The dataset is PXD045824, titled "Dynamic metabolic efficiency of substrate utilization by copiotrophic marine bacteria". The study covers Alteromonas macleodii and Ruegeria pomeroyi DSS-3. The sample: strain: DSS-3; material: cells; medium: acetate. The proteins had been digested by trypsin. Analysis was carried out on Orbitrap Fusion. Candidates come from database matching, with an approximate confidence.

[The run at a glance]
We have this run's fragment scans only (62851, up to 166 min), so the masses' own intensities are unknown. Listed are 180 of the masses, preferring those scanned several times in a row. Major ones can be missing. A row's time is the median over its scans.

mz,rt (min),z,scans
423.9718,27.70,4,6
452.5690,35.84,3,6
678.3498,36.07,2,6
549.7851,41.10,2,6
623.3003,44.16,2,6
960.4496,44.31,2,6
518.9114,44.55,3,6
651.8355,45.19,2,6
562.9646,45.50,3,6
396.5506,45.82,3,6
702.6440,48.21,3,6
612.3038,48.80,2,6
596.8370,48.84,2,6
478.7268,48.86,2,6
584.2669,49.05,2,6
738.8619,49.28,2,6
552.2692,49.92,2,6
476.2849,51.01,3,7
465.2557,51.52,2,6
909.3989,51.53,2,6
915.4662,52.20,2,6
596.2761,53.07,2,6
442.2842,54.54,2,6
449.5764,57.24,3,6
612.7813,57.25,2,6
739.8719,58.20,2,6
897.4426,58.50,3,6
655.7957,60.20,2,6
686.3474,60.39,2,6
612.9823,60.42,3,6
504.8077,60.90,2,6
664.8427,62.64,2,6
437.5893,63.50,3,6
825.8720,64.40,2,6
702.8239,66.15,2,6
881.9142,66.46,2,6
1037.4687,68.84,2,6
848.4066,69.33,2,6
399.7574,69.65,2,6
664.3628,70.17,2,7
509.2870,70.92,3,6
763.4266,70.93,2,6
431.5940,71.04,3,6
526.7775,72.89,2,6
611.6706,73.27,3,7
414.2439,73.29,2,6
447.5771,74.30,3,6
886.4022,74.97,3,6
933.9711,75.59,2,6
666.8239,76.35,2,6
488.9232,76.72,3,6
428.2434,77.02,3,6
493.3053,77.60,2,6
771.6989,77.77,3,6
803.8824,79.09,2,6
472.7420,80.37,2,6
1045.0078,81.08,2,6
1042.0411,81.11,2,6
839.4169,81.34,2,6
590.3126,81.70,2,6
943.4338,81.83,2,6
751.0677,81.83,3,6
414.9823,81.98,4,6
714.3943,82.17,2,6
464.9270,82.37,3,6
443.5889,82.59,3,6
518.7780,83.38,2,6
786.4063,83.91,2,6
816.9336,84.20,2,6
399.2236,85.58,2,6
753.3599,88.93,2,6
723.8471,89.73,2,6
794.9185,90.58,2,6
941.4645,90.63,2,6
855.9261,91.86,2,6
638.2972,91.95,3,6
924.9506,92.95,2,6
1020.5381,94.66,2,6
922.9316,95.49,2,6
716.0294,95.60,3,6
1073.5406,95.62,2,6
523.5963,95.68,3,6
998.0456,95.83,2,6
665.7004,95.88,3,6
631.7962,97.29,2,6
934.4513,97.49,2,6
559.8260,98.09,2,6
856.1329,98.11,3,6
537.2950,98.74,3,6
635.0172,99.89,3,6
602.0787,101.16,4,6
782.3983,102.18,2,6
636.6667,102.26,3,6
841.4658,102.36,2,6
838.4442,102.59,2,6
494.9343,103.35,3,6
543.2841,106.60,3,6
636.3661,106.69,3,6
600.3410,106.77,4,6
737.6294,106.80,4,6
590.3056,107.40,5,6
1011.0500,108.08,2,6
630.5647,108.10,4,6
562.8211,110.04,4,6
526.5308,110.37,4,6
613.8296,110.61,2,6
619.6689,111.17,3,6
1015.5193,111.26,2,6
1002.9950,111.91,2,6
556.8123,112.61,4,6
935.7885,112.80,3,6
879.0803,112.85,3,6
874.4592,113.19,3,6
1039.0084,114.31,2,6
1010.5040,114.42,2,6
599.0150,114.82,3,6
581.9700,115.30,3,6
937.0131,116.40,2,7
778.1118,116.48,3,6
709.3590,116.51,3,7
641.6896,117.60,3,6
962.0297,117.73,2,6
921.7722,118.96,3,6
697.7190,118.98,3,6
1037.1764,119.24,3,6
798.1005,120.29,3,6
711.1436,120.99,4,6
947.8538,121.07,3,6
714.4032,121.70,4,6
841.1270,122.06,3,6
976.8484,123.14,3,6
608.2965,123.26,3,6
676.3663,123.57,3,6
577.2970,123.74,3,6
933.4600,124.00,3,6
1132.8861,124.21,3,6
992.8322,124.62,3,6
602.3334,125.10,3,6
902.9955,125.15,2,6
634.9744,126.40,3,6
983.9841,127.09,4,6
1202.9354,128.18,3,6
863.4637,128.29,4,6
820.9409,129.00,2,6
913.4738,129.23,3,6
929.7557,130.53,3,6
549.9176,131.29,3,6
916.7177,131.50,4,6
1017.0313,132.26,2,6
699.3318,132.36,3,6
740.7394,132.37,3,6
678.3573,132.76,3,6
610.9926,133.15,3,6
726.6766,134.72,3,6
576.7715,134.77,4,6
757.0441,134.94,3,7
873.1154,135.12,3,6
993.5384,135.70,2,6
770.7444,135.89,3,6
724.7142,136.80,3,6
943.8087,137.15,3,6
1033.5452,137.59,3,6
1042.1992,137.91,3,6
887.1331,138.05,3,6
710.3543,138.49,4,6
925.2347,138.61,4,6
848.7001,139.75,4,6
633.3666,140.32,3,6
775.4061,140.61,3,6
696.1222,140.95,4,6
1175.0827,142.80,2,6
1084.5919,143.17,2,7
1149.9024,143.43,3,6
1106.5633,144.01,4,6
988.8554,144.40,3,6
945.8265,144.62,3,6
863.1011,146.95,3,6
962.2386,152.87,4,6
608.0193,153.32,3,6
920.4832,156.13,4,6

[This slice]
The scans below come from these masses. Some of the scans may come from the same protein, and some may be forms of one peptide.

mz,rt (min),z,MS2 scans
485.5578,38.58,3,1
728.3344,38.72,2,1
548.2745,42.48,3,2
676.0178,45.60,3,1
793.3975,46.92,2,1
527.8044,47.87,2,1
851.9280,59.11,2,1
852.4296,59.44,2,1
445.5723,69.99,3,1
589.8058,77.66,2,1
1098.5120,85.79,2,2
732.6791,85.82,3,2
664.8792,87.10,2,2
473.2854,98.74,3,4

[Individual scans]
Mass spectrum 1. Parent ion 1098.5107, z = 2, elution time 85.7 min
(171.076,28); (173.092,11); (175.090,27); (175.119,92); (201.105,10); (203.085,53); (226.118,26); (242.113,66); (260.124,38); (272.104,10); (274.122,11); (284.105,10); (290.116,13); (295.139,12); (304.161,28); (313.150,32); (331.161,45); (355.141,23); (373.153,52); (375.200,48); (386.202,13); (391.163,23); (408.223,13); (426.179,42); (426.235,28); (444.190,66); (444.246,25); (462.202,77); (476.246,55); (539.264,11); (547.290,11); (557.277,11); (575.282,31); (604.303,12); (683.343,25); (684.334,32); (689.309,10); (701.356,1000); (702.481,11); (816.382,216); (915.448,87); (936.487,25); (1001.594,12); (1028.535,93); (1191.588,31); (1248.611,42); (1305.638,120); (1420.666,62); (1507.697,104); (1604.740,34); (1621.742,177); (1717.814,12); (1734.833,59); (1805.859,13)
Peak identities: y(1) at 175.119; y(2) at 304.161; y(3) at 375.200; y(4) at 476.246; y(5) at 604.303; y(6) at 701.356; y(7) at 816.382; y(8) at 915.448; y(9) at 1028.535; y(10) at 1191.588; y(11) at 1248.611; y(12) at 1305.638; y(13) at 1420.666; y(14) at 1507.697; y(15) at 1621.742; y(16) at 1734.833; y(17) at 1805.859; b(2) at 203.085; b(3) at 290.116; b(4) at 391.163; b(5) at 462.202; b(6) at 575.282; y(6)-H2O at 683.343; y(6)-NH3 at 684.334; b(3)-H2O at 272.104; b(4)-H2O at 373.153; b(5)-H2O at 444.190; b(6)-H2O at 557.277; a(2) at 175.090; a(6) at 547.290; int(TA) at 173.092; int(PQ) at 226.118; int(STA-H2O) at 242.113; int(STA) at 260.124; int(AINS) at 386.202
Assignment: AMSTAINSDGGYLVDPQTAER - almost certain
Source protein: Major capsid protein, HK97 family (SPO2261, Q5LR69)

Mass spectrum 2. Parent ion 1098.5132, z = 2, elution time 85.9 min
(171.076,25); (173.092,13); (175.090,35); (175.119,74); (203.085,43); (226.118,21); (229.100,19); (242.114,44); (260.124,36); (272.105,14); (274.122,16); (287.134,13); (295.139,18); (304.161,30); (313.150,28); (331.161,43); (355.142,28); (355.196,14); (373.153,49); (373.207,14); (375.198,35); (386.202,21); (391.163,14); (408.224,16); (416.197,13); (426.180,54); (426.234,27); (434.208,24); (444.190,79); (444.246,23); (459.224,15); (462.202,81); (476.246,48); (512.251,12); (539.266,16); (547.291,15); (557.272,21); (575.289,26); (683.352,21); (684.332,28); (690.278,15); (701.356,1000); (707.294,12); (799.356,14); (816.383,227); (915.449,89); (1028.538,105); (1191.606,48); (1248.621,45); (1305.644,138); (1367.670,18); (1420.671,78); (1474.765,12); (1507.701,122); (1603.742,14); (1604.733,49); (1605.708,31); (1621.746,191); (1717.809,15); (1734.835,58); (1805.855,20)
Same precursor as scan 1 and at about the same time. The peaks in common include scan 1's y(10), y(11), y(12), y(13), y(14), y(15), y(16) and y(17).
Peak identities: y(1) at 175.119; y(2) at 304.161; y(3) at 375.198; y(4) at 476.246; y(6) at 701.356; y(7) at 816.383; y(8) at 915.449; y(9) at 1028.538; y(10) at 1191.606; y(11) at 1248.621; y(12) at 1305.644; y(13) at 1420.671; y(14) at 1507.701; y(15) at 1621.746; y(16) at 1734.835; y(17) at 1805.855; b(2) at 203.085; b(4) at 391.163; b(5) at 462.202; b(6) at 575.289; y(2)-NH3 at 287.134; y(4)-NH3 at 459.224; y(6)-H2O at 683.352; y(6)-NH3 at 684.332; y(7)-NH3 at 799.356; y(15)-H2O at 1603.742; y(16)-NH3 at 1717.809; b(3)-H2O at 272.105; b(4)-H2O at 373.153; b(5)-H2O at 444.190; b(6)-H2O at 557.272; a(2) at 175.090; a(5) at 434.208; a(6) at 547.291; int(TA) at 173.092; int(PQ) at 226.118; int(STA-H2O) at 242.114; int(STA) at 260.124; int(STAI) at 373.207; int(AINS) at 386.202
Assignment: AMSTAINSDGGYLVDPQTAER - almost certain
Source protein: Major capsid protein, HK97 family (SPO2261, Q5LR69)

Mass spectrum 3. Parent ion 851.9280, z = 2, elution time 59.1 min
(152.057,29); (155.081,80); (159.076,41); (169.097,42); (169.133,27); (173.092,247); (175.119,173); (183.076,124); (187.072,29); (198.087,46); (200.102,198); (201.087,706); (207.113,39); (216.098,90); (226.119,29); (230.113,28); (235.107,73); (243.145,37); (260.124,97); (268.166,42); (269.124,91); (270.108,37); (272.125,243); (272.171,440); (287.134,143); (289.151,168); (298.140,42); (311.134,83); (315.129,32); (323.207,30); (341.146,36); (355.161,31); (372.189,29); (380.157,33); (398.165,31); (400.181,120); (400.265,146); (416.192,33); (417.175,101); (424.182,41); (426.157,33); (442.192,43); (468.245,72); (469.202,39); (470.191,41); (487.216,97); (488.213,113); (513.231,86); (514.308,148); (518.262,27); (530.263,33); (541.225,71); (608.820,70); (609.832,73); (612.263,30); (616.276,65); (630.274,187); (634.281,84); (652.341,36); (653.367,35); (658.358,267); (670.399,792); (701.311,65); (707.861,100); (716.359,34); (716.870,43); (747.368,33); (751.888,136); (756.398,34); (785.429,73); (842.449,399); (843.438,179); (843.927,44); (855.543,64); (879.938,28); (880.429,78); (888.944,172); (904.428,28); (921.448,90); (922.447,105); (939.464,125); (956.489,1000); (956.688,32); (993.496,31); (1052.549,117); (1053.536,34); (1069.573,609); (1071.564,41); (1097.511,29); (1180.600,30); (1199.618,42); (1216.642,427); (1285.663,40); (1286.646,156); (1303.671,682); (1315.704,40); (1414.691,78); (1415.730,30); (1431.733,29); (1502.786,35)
Peak identities: y(1) at 175.119; y(2) at 272.171; y(3) at 400.265; y(4) at 514.308; y(6) at 670.399; y(7) at 785.429; y(8) at 842.449; y(9) at 956.489; y(10) at 1069.573; y(11) at 1216.642; y(11)++ at 608.820; y(12) at 1303.671; y(12)++ at 652.341; y(13) at 1431.733; y(14) at 1502.786; y(14)++ at 751.888; b(2) at 201.087; b(3) at 272.125; b(4) at 400.181; b(5) at 487.216; b(6) at 634.281; b(7) at 747.368; y(6)-NH3 at 653.367; y(9)-NH3 at 939.464; y(10)-NH3 at 1052.549; y(11)-NH3 at 1199.618; y(12)-H2O at 1285.663; y(12)-NH3 at 1286.646; y(13)-NH3 at 1414.691; y(13)-NH3++ at 707.861; b(2)-H2O at 183.076; b(5)-H2O at 469.202; b(5)-NH3 at 470.191; b(6)-H2O at 616.276; a(2) at 173.092; a(4) at 372.189; int(QS-H2O) at 198.087; int(AQ) at 200.102; int(SF-CO) at 207.113; int(QS) at 216.098; int(SF) at 235.107; int(NK) at 243.145; int(AQS-H2O) at 269.124; int(AQS) at 287.134
Assignment: AEAQSFINGDGVNKPR - almost certain
Source protein: Major capsid protein, HK97 family (SPO2261, Q5LR69)

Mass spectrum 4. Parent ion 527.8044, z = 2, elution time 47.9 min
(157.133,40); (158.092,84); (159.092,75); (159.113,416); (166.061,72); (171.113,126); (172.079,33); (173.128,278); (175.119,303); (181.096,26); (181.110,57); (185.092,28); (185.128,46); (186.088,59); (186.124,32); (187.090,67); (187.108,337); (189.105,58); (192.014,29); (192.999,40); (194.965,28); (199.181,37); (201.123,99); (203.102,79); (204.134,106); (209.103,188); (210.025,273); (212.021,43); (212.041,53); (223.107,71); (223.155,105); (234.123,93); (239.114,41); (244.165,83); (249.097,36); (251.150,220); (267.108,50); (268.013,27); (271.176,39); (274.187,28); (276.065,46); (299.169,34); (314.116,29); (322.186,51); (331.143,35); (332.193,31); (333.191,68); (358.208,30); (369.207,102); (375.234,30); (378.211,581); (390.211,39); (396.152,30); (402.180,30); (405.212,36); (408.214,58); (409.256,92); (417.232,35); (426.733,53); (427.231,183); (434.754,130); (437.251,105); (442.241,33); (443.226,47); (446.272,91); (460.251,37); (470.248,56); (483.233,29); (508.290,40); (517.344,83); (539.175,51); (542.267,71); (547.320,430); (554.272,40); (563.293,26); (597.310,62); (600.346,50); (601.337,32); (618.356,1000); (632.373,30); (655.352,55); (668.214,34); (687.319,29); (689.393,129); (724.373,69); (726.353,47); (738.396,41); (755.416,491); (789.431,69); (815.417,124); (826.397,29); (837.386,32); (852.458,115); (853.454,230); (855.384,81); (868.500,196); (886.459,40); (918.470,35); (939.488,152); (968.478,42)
Peak identities: y(1) at 175.119; y(3) at 375.234; y(4) at 446.272; y(5) at 547.320; y(6) at 618.356; y(7) at 755.416; y(7)++ at 378.211; y(8) at 868.500; y(8)++ at 434.754; b(2) at 187.108; b(4) at 437.251; b(5) at 508.290; y(1)-NH3 at 158.092; y(2)-NH3 at 271.176; y(3)-NH3 at 358.208; y(6)-H2O at 600.346; y(7)-H2O++ at 369.207; a(2) at 159.113; a(4) at 409.256; int(SI-CO) at 173.128; int(HA-CO) at 181.110; int(SI) at 201.123; int(HA) at 209.103; int(LH-CO) at 223.155; int(LH) at 251.150; int(LHA) at 322.186
Assignment: SVLHATASIR - almost certain
Source protein: Major capsid protein, HK97 family (SPO2261, Q5LR69)

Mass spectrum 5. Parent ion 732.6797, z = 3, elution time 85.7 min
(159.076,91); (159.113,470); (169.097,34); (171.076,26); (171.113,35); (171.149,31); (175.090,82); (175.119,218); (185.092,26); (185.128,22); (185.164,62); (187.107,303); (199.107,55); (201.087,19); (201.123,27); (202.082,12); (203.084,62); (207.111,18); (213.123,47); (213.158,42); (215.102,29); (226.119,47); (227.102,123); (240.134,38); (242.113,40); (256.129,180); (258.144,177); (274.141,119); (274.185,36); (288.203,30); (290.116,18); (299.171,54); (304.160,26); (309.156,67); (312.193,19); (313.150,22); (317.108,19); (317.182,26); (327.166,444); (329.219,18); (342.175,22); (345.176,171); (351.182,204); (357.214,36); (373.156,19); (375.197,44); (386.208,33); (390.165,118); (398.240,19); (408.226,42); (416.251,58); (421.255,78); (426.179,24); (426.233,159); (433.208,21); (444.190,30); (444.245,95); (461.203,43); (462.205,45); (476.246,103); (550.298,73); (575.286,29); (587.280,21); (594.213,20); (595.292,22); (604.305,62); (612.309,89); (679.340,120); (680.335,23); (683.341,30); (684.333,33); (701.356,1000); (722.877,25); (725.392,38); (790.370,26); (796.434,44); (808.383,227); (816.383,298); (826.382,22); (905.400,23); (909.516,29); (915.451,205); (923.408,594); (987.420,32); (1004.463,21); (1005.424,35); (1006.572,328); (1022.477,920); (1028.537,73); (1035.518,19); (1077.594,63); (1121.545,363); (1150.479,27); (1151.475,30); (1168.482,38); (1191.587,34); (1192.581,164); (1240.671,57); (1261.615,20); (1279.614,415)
The same neutral mass as scan 2, at another charge and at about the same time. Recurring here: that scan's y(2), y(3), y(4), y(6), y(7), y(8), y(9) and y(10).
Peak identities: y(1) at 175.119; y(2) at 304.160; y(3) at 375.197; y(4) at 476.246; y(5) at 604.305; y(6) at 701.356; y(6)++ at 351.182; y(7) at 816.383; y(8) at 915.451; y(9) at 1028.537; y(10) at 1191.587; b(2) at 203.084; b(3) at 290.116; b(5) at 462.205; b(6) at 575.286; b(11) at 1005.424; b(12) at 1168.482; y(5)-NH3 at 587.280; y(6)-H2O at 683.341; y(6)-NH3 at 684.333; y(6)-H2O++ at 342.175; b(4)-H2O at 373.156; b(5)-H2O at 444.190; b(11)-H2O at 987.420; b(12)-H2O at 1150.479; b(12)-NH3 at 1151.475; a(2) at 175.090; int(AIN) at 299.171; int(PQT-H2O) at 309.156; int(NSD) at 317.108; int(PQT) at 327.166
Assignment: AMSTAINSDGGYLVDPQTAER - almost certain
Source protein: Major capsid protein, HK97 family (SPO2261, Q5LR69)

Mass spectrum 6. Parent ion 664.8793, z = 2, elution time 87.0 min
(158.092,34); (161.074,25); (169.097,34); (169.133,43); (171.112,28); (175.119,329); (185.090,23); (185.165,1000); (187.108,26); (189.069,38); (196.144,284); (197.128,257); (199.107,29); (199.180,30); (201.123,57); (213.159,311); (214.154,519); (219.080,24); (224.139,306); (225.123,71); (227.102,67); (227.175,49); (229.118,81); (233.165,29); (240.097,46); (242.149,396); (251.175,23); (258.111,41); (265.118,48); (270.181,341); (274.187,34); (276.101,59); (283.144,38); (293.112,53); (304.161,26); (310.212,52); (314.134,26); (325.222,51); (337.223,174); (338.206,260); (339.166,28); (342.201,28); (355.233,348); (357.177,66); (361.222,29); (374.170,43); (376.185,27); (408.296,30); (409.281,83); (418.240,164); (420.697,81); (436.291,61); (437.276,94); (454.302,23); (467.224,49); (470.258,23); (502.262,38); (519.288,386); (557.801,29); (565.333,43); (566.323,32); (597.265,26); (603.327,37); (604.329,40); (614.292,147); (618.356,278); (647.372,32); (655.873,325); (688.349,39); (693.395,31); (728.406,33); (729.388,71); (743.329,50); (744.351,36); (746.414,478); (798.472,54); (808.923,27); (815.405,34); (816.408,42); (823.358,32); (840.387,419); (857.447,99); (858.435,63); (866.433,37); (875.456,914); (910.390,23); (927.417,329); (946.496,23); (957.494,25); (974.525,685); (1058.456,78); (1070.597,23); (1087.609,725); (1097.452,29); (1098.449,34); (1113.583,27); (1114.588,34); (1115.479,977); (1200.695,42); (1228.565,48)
Peak identities: y(1) at 175.119; y(2) at 274.187; y(3) at 361.222; y(4) at 418.240; y(5) at 519.288; y(6) at 618.356; y(7) at 746.414; y(8) at 875.456; y(9) at 974.525; y(10) at 1087.609; y(11) at 1200.695; b(2) at 242.149; b(3) at 355.233; b(4) at 454.302; y(1)-NH3 at 158.092; y(5)-NH3 at 502.262; y(7)-H2O at 728.406; y(7)-NH3 at 729.388; y(8)-H2O at 857.447; y(8)-NH3 at 858.435; y(9)-NH3 at 957.494; b(2)-H2O at 224.139; b(2)-NH3 at 225.123; b(3)-H2O at 337.223; b(3)-NH3 at 338.206; b(4)-H2O at 436.291; b(4)-NH3 at 437.276; b(5)-H2O at 565.333; b(5)-NH3 at 566.323; b(6)-H2O at 693.395; a(2) at 214.154; parent-H2O++ at 655.873; int(SV-H2O) at 169.097; int(SV) at 187.108; int(LL-CO) at 199.180; int(VT) at 201.123; int(LL) at 227.175; int(VE) at 229.118; int(VEQ-H2O) at 339.166; int(LVE) at 342.201; int(VEQ) at 357.177; int(LVEQ) at 470.258
Assignment: QLLVEQVTGSVR - almost certain
Source protein: Malonyl CoA-acyl carrier protein transacylase (fabD, Q5LR55)
Probably co-isolated: VIGMSPEFYER, charge 2, m/z 664.32; its peaks: b(2) at 213.159; b(3) at 270.181; y(2) at 304.161; y(3) at 467.224; y(4) at 614.292; y(5) at 743.329; y(6) at 840.387; y(7) at 927.417; y(8) at 1058.456; y(9) at 1115.479; y(10) at 1228.565

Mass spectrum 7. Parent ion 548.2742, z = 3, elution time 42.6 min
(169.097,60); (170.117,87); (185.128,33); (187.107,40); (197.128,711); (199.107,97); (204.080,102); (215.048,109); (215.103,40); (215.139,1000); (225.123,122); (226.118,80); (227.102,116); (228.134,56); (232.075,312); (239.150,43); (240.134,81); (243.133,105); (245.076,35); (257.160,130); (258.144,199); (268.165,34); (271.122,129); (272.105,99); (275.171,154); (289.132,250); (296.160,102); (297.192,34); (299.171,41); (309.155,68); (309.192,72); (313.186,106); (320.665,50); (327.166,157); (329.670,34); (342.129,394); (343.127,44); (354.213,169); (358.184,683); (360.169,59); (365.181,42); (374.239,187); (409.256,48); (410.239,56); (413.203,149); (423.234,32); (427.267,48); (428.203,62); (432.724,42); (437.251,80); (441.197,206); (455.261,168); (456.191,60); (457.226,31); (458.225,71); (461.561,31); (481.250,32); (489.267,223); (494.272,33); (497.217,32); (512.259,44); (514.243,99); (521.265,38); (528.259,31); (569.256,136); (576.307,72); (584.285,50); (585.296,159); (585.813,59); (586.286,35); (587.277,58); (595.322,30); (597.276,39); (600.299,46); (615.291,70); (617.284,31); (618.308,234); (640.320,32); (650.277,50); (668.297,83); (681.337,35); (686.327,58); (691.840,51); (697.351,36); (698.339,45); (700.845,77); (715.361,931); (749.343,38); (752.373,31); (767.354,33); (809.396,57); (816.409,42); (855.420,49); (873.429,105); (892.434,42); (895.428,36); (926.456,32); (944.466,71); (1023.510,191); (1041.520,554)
Peak identities: y(2) at 275.171; y(3) at 374.239; y(4) at 489.267; y(5) at 618.308; y(6) at 715.361; y(6)++ at 358.184; y(7) at 816.409; y(8) at 873.429; y(9) at 944.466; y(10) at 1041.520; y(10)++ at 521.265; y(13)++ at 700.845; b(2) at 243.133; y(2)-H2O at 257.160; y(2)-NH3 at 258.144; y(5)-H2O at 600.299; y(6)-H2O at 697.351; y(6)-NH3 at 698.339; y(8)-H2O at 855.420; y(9)-H2O at 926.456; y(10)-H2O at 1023.510; y(10)-H2O++ at 512.259; y(11)-H2O++ at 576.307; y(13)-H2O++ at 691.840; b(2)-H2O at 225.123; b(3)-H2O at 296.160; b(4)-H2O at 456.191; b(5)-H2O at 584.285; b(6)-H2O at 681.337; b(7)-H2O at 752.373; b(8)-H2O at 809.396; a(2) at 215.139; int(PA) at 169.097; int(IA) at 185.128; int(DV-CO) at 187.107; int(TP) at 199.107; int(AC(cam)-CO) at 204.080; int(DV) at 215.103; int(PAG) at 226.118; int(PE) at 227.102; int(VQ) at 228.134; int(AC(cam)) at 232.075; int(ED) at 245.076; int(C(cam)K) at 289.132; int(KPA) at 297.192; int(PAGT) at 327.166; int(PED) at 342.129; int(KPAG) at 354.213; int(AC(cam)K) at 360.169; int(PEDV) at 441.197; int(PEDVQ) at 569.256
Assignment: EIAC(cam)KPAGTPEDVQK - almost certain
Source protein: Malonyl CoA-acyl carrier protein transacylase (fabD, Q5LR55)

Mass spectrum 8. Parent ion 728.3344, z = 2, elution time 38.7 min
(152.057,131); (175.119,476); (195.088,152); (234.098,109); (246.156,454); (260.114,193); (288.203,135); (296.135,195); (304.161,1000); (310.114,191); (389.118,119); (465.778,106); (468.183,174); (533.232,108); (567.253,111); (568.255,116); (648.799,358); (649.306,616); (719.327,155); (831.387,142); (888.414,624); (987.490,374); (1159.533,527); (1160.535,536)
Peak identities: y(1) at 175.119; y(2) at 304.161; y(5) at 533.232; y(8) at 831.387; y(9) at 888.414; y(10) at 987.490; y(12) at 1159.533; y(13)++ at 648.799; b(3) at 296.135; b(5) at 468.183; b(6) at 567.253; parent-NH3++ at 719.327; int(HG) at 195.088; int(HGD) at 310.114; b(6) isotope at 568.255; y(13)++ isotope at 649.306; y(12) isotope at 1160.535
Assignment: GTHGDVGGQLGGDER picked at isotope +1 - almost certain
Source protein: T6SS Phospholipase effector Tle1-like catalytic domain-containing protein (SPO3018, Q5LP34)

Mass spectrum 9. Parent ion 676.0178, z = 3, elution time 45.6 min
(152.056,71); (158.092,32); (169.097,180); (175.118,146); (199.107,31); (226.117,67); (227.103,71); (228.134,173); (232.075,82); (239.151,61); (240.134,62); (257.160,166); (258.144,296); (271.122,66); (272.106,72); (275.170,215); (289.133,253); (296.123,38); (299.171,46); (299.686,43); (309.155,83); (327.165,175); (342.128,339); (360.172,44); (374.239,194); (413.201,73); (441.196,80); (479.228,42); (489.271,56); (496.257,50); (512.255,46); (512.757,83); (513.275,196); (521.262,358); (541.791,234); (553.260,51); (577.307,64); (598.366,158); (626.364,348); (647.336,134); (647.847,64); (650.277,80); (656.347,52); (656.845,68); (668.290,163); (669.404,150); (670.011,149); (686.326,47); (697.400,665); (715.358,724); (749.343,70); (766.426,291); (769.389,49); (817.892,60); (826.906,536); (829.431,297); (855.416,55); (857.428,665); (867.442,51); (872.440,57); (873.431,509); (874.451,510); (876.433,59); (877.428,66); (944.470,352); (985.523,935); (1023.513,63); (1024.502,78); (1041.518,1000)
Against scan 7, the neutral mass is about 383.23 Da heavier. The peaks in common include that scan's y(2), y(3), y(4), y(6), y(8), y(9), y(10) and y(10)++. Shifted by that mass: that scan's b(2) to 626.364 (b(5) here).
Peak identities: y(2) at 275.170; y(3) at 374.239; y(4) at 489.271; y(6) at 715.358; y(8) at 873.431; y(9) at 944.470; y(10) at 1041.518; y(10)++ at 521.262; b(2) at 228.134; b(4) at 513.275; b(5) at 626.364; b(6) at 697.400; b(7) at 857.428; b(8) at 985.523; b(9)++ at 541.791; b(10)++ at 577.307; b(12)++ at 656.347; b(14)++ at 769.389; b(15)++ at 826.906; b(16)++ at 876.433; y(2)-H2O at 257.160; y(2)-NH3 at 258.144; y(8)-H2O at 855.416; y(10)-H2O at 1023.513; y(10)-NH3 at 1024.502; y(10)-H2O++ at 512.255; y(10)-NH3++ at 512.757; b(4)-NH3 at 496.257; b(12)-H2O++ at 647.336; b(15)-H2O++ at 817.892; b(16)-H2O++ at 867.442; a(5) at 598.366; a(6) at 669.404; a(7) at 829.431; parent-H2O+++ at 670.011; int(PA) at 169.097; int(TP) at 199.107; int(PAG) at 226.117; int(PE) at 227.103; int(AC(cam)) at 232.075; int(C(cam)K) at 289.133; int(PAGT) at 327.165; int(PED) at 342.128; int(AC(cam)K) at 360.172; int(PEDV) at 441.196; int(PAGTPE) at 553.260; b(12)++ isotope at 656.845
Assignment: INREIAC(cam)KPAGTPEDVQK - almost certain
Source protein: Malonyl CoA-acyl carrier protein transacylase (fabD, Q5LR55)

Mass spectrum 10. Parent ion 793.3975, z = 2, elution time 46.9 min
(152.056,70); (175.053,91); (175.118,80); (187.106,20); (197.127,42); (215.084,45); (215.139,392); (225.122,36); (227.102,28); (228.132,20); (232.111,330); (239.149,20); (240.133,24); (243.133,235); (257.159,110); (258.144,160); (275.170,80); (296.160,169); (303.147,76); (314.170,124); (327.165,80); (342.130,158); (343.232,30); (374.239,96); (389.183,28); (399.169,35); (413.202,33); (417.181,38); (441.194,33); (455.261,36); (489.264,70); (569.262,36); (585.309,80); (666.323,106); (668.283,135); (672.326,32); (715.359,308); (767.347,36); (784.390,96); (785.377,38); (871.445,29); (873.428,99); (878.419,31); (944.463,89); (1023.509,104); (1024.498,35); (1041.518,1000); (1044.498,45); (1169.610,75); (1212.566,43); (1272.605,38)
Relative to scan 7, this peptide measures about 57.02 Da lighter. Recurring here: scan 7's b(2), y(2), y(3), y(4), y(6), y(8), y(9) and y(10). Moved by the same mass, divided by the ion's charge: scan 7's y(13)++ to 672.326.
Peak identities: y(2) at 275.170; y(3) at 374.239; y(4) at 489.264; y(6) at 715.359; y(8) at 873.428; y(9) at 944.463; y(10) at 1041.518; y(11) at 1169.610; y(11)++ at 585.309; y(13)++ at 672.326; b(2) at 243.133; b(3) at 314.170; b(4) at 417.181; y(2)-H2O at 257.159; y(2)-NH3 at 258.144; y(10)-H2O at 1023.509; y(10)-NH3 at 1024.498; b(2)-H2O at 225.122; b(3)-H2O at 296.160; b(4)-H2O at 399.169; a(2) at 215.139; a(4) at 389.183; parent-H2O++ at 784.390; int(AC) at 175.053; int(PE) at 227.102; int(VQ) at 228.132; int(CK) at 232.111; int(ACK) at 303.147; int(PAGT) at 327.165; int(PED) at 342.130; int(PEDV) at 441.194
Assignment: EIACKPAGTPEDVQK - almost certain
Source protein: Malonyl CoA-acyl carrier protein transacylase (fabD, Q5LR55)

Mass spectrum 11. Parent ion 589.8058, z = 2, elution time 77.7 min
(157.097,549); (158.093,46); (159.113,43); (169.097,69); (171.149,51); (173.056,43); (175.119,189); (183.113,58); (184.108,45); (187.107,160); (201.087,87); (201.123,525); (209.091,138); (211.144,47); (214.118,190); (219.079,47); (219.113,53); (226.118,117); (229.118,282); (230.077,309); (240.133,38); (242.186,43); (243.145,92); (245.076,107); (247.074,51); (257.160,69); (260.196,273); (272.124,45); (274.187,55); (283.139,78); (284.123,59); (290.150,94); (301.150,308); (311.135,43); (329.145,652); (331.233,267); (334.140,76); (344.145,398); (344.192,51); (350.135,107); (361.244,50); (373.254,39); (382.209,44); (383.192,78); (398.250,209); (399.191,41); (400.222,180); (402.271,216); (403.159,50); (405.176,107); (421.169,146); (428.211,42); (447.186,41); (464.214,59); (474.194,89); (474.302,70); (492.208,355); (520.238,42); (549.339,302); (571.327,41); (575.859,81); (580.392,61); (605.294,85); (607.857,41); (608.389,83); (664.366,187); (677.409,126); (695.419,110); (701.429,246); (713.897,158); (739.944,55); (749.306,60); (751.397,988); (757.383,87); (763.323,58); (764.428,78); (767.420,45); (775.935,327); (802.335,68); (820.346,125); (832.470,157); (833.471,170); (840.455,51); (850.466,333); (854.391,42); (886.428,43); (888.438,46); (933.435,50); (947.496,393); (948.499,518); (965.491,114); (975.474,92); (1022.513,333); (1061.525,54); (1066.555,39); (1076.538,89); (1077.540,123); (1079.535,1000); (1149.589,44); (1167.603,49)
Peak identities: y(2) at 260.196; y(3) at 331.233; y(4) at 402.271; y(5) at 549.339; y(6) at 664.366; y(7) at 751.397; y(8) at 850.466; y(9) at 965.491; y(10) at 1022.513; y(11) at 1079.535; b(2) at 157.097; b(3) at 214.118; b(4) at 329.145; b(5) at 428.211; y(2)-H2O at 242.186; y(11)-H2O at 1061.525; b(4)-H2O at 311.135; a(4) at 301.150; a(5) at 400.222; int(VS-CO) at 159.113; int(VS-H2O) at 169.097; int(GD) at 173.056; int(VS) at 187.107; int(FA) at 219.113; int(GGD) at 230.077; int(GDV) at 272.124; int(FAA) at 290.150; int(DFA) at 334.140; int(SDF) at 350.135; int(DFAA) at 405.176; int(SDFA) at 421.169
Assignment: VGGDVSDFAAIK - almost certain
Source protein: Major capsid protein, HK97 family (SPO2261, Q5LR69)

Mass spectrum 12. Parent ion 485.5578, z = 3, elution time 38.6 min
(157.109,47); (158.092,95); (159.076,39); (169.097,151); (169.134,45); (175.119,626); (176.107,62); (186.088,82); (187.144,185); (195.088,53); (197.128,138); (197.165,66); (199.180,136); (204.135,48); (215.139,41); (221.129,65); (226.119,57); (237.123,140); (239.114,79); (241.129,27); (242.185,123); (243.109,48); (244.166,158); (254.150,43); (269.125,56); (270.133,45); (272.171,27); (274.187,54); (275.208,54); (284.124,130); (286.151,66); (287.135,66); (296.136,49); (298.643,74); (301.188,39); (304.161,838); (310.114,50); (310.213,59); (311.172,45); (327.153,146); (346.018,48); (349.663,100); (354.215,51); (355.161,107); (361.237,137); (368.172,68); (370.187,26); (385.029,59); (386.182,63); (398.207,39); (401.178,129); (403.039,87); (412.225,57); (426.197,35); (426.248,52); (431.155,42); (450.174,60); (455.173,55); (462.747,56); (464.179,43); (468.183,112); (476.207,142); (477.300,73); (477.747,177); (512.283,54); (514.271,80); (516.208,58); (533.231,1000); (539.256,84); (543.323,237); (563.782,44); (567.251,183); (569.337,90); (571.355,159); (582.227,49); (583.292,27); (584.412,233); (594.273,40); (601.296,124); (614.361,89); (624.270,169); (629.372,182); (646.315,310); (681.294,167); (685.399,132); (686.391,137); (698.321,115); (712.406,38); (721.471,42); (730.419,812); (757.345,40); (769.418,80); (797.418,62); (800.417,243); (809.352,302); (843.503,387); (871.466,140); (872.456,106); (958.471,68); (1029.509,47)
Peak identities: y(1) at 175.119; y(2) at 304.161; y(4) at 476.207; y(5) at 533.231; y(6) at 646.315; b(2) at 159.076; b(3) at 296.136; b(5) at 468.183; b(6) at 567.251; b(7) at 624.270; b(8) at 681.294; b(9) at 809.352; y(1)-H2O at 157.109; y(1)-NH3 at 158.092; y(2)-H2O at 286.151; y(2)-NH3 at 287.135; y(3)-H2O at 401.178; y(5)-NH3 at 516.208; y(7)-NH3 at 757.345; b(5)-H2O at 450.174; a(6) at 539.256; int(GGQ) at 243.109; int(HGD) at 310.114
Assignment: GTHGDVGGQLGGDER - almost certain
Source protein: T6SS Phospholipase effector Tle1-like catalytic domain-containing protein (SPO3018, Q5LP34)

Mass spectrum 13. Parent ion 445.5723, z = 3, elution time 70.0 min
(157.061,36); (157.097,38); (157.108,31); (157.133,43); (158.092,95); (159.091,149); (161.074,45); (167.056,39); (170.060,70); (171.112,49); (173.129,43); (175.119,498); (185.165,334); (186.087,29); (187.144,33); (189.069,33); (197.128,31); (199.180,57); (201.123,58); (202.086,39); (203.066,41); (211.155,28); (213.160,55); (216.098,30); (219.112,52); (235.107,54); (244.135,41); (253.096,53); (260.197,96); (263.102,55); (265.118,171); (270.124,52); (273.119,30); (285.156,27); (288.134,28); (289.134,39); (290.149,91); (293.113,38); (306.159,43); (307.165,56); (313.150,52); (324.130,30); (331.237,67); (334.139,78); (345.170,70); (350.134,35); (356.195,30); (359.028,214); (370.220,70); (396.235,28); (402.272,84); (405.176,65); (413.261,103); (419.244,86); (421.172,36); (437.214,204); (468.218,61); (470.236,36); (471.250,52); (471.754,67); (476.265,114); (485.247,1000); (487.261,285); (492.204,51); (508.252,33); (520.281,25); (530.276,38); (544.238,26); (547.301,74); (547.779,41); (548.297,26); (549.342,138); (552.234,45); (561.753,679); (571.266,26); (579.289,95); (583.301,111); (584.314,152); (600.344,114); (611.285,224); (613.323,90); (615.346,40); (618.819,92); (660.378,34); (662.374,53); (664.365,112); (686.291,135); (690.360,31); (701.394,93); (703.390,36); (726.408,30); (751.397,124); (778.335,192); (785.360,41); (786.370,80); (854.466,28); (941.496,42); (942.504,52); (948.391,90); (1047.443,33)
Compared with scan 11, the neutral mass is about 156.10 Da heavier. Recurring here: scan 11's y(2), y(3), y(4), y(5), y(6) and y(7). Shifted by that mass: scan 11's b(3) to 370.220 (b(4) here), b(4) to 485.247 (b(5) here), b(5) to 584.314 (b(6) here).
Peak identities: y(2) at 260.197; y(3) at 331.237; y(4) at 402.272; y(5) at 549.342; y(6) at 664.365; y(7) at 751.397; b(4) at 370.220; b(5) at 485.247; b(6) at 584.314; b(8) at 786.370; b(5)-NH3 at 468.218; int(FAA) at 290.149; int(DFA) at 334.139; int(SDF) at 350.134; int(DFAA) at 405.176; int(SDFA) at 421.172
Assignment: RVGGDVSDFAAIK - almost certain
Source protein: Major capsid protein, HK97 family (SPO2261, Q5LR69)
Probably co-isolated: LADHAAPLQIMR, charge 3, m/z 445.91; its peaks: y(1) at 175.119; y(2) at 306.159; y(3) at 419.244; b(4) at 437.214; b(5) at 508.252; y(4) at 547.301; b(6) at 579.289

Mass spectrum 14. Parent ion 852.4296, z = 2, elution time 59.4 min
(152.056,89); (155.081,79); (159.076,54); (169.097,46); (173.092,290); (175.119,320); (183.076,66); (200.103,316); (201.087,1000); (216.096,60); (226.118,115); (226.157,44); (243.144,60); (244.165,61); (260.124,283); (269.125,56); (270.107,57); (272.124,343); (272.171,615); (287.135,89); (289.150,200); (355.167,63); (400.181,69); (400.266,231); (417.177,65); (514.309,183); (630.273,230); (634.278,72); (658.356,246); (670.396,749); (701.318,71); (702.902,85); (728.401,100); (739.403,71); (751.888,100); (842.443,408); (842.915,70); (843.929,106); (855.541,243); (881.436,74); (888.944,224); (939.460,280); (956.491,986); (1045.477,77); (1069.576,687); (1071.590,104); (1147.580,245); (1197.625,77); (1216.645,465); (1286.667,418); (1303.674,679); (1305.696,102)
Peak identities: y(1) at 175.119; y(2) at 272.171; y(3) at 400.266; y(4) at 514.309; y(6) at 670.396; y(8) at 842.443; y(9) at 956.491; y(10) at 1069.576; y(11) at 1216.645; y(12) at 1303.674; y(14)++ at 751.888; b(2) at 201.087; b(3) at 272.124; b(4) at 400.181; b(6) at 634.278; y(9)-NH3 at 939.460; b(2)-H2O at 183.076; a(2) at 173.092; parent-H2O++ at 842.915; int(AQ) at 200.103; int(QS) at 216.096; int(KP) at 226.157; int(NK) at 243.144; int(AQS-H2O) at 269.125; int(AQS) at 287.135
Assignment: AEAQSFINGDGVNKPR picked at isotope +1 - almost certain
Source protein: Major capsid protein, HK97 family (SPO2261, Q5LR69)

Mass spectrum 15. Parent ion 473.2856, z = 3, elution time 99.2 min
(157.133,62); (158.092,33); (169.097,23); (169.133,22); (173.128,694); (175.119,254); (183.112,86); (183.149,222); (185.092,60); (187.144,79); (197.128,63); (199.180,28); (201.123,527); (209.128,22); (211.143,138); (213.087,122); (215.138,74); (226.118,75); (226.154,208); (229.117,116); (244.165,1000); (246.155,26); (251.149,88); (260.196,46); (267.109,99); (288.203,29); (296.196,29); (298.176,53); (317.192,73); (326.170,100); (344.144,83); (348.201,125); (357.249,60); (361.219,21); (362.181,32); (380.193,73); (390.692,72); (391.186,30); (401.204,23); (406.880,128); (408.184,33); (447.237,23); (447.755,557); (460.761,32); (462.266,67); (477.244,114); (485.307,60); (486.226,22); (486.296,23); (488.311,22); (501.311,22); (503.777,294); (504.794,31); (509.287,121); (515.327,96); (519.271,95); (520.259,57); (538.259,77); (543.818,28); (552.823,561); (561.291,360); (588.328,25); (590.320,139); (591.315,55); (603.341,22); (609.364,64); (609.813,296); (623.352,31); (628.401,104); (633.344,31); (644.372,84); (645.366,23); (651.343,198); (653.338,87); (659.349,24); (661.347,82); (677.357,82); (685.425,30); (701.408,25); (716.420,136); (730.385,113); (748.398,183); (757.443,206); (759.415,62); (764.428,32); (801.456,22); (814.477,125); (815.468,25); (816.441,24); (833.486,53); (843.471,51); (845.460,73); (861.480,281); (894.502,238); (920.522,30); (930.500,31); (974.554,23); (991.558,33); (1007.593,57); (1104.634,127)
Peak identities: y(2) at 244.165; y(3) at 357.249; y(6) at 628.401; y(7) at 757.443; y(8) at 894.502; y(8)++ at 447.755; y(9) at 1007.593; y(10) at 1104.634; y(10)++ at 552.823; y(11)++ at 609.364; b(2) at 201.123; y(2)-H2O at 226.154; y(10)-H2O++ at 543.818; y(12)-NH3++ at 644.372; b(2)-H2O at 183.112; b(3)-H2O at 296.196; a(2) at 173.128; int(IP-CO) at 183.149; int(IP) at 211.143; int(LH) at 251.149; int(HE) at 267.109; int(SIP) at 298.176; int(PLH) at 348.201; int(LHE-H2O) at 362.181; int(LHE) at 380.193; int(ELSA) at 401.204; int(PLHE) at 477.244; int(PLHELS) at 677.357
Assignment: ISIPLHELSALPK - almost certain
Source protein: Major capsid protein, HK97 family (SPO2261, Q5LR69)

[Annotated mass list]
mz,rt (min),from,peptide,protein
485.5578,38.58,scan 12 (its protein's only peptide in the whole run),GTHGDVGGQLGGDER,T6SS Phospholipase effector Tle1-like catalytic domain-containing protein (Q5LP34) (rests on one peptide)
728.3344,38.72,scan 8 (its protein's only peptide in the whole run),GTHGDVGGQLGGDER picked at isotope +1,T6SS Phospholipase effector Tle1-like catalytic domain-containing protein (Q5LP34) (rests on one peptide)
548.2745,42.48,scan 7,EIAC(cam)KPAGTPEDVQK,fabD
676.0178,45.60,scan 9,INREIAC(cam)KPAGTPEDVQK,fabD
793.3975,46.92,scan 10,EIACKPAGTPEDVQK,fabD
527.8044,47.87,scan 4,SVLHATASIR,"Major capsid protein, HK97 family (Q5LR69)"
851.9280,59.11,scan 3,AEAQSFINGDGVNKPR,"Major capsid protein, HK97 family (Q5LR69)"
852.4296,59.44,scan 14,AEAQSFINGDGVNKPR picked at isotope +1,"Major capsid protein, HK97 family (Q5LR69)"
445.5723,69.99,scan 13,RVGGDVSDFAAIK,"Major capsid protein, HK97 family (Q5LR69)"
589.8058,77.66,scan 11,VGGDVSDFAAIK,"Major capsid protein, HK97 family (Q5LR69)"
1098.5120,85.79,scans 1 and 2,AMSTAINSDGGYLVDPQTAER,"Major capsid protein, HK97 family (Q5LR69)"
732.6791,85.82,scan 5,AMSTAINSDGGYLVDPQTAER,"Major capsid protein, HK97 family (Q5LR69)"
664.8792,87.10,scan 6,QLLVEQVTGSVR,fabD
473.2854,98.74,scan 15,ISIPLHELSALPK,"Major capsid protein, HK97 family (Q5LR69)"

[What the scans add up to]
- Scans 1, 2, 3, 4, 5, 11, 13, 14 and 15: 6 peptides of Major capsid protein, HK97 family (SPO2261, Q5LR69). These scans cover residues 99-119, 122-131, 175-187, 215-230 and 373-385 of its 392 residues.
- Scans 6, 7, 9 and 10: 3 peptides of Malonyl CoA-acyl carrier protein transacylase (fabD, Q5LR55). These scans cover residues 246-257 and 289-306 of its 312 residues.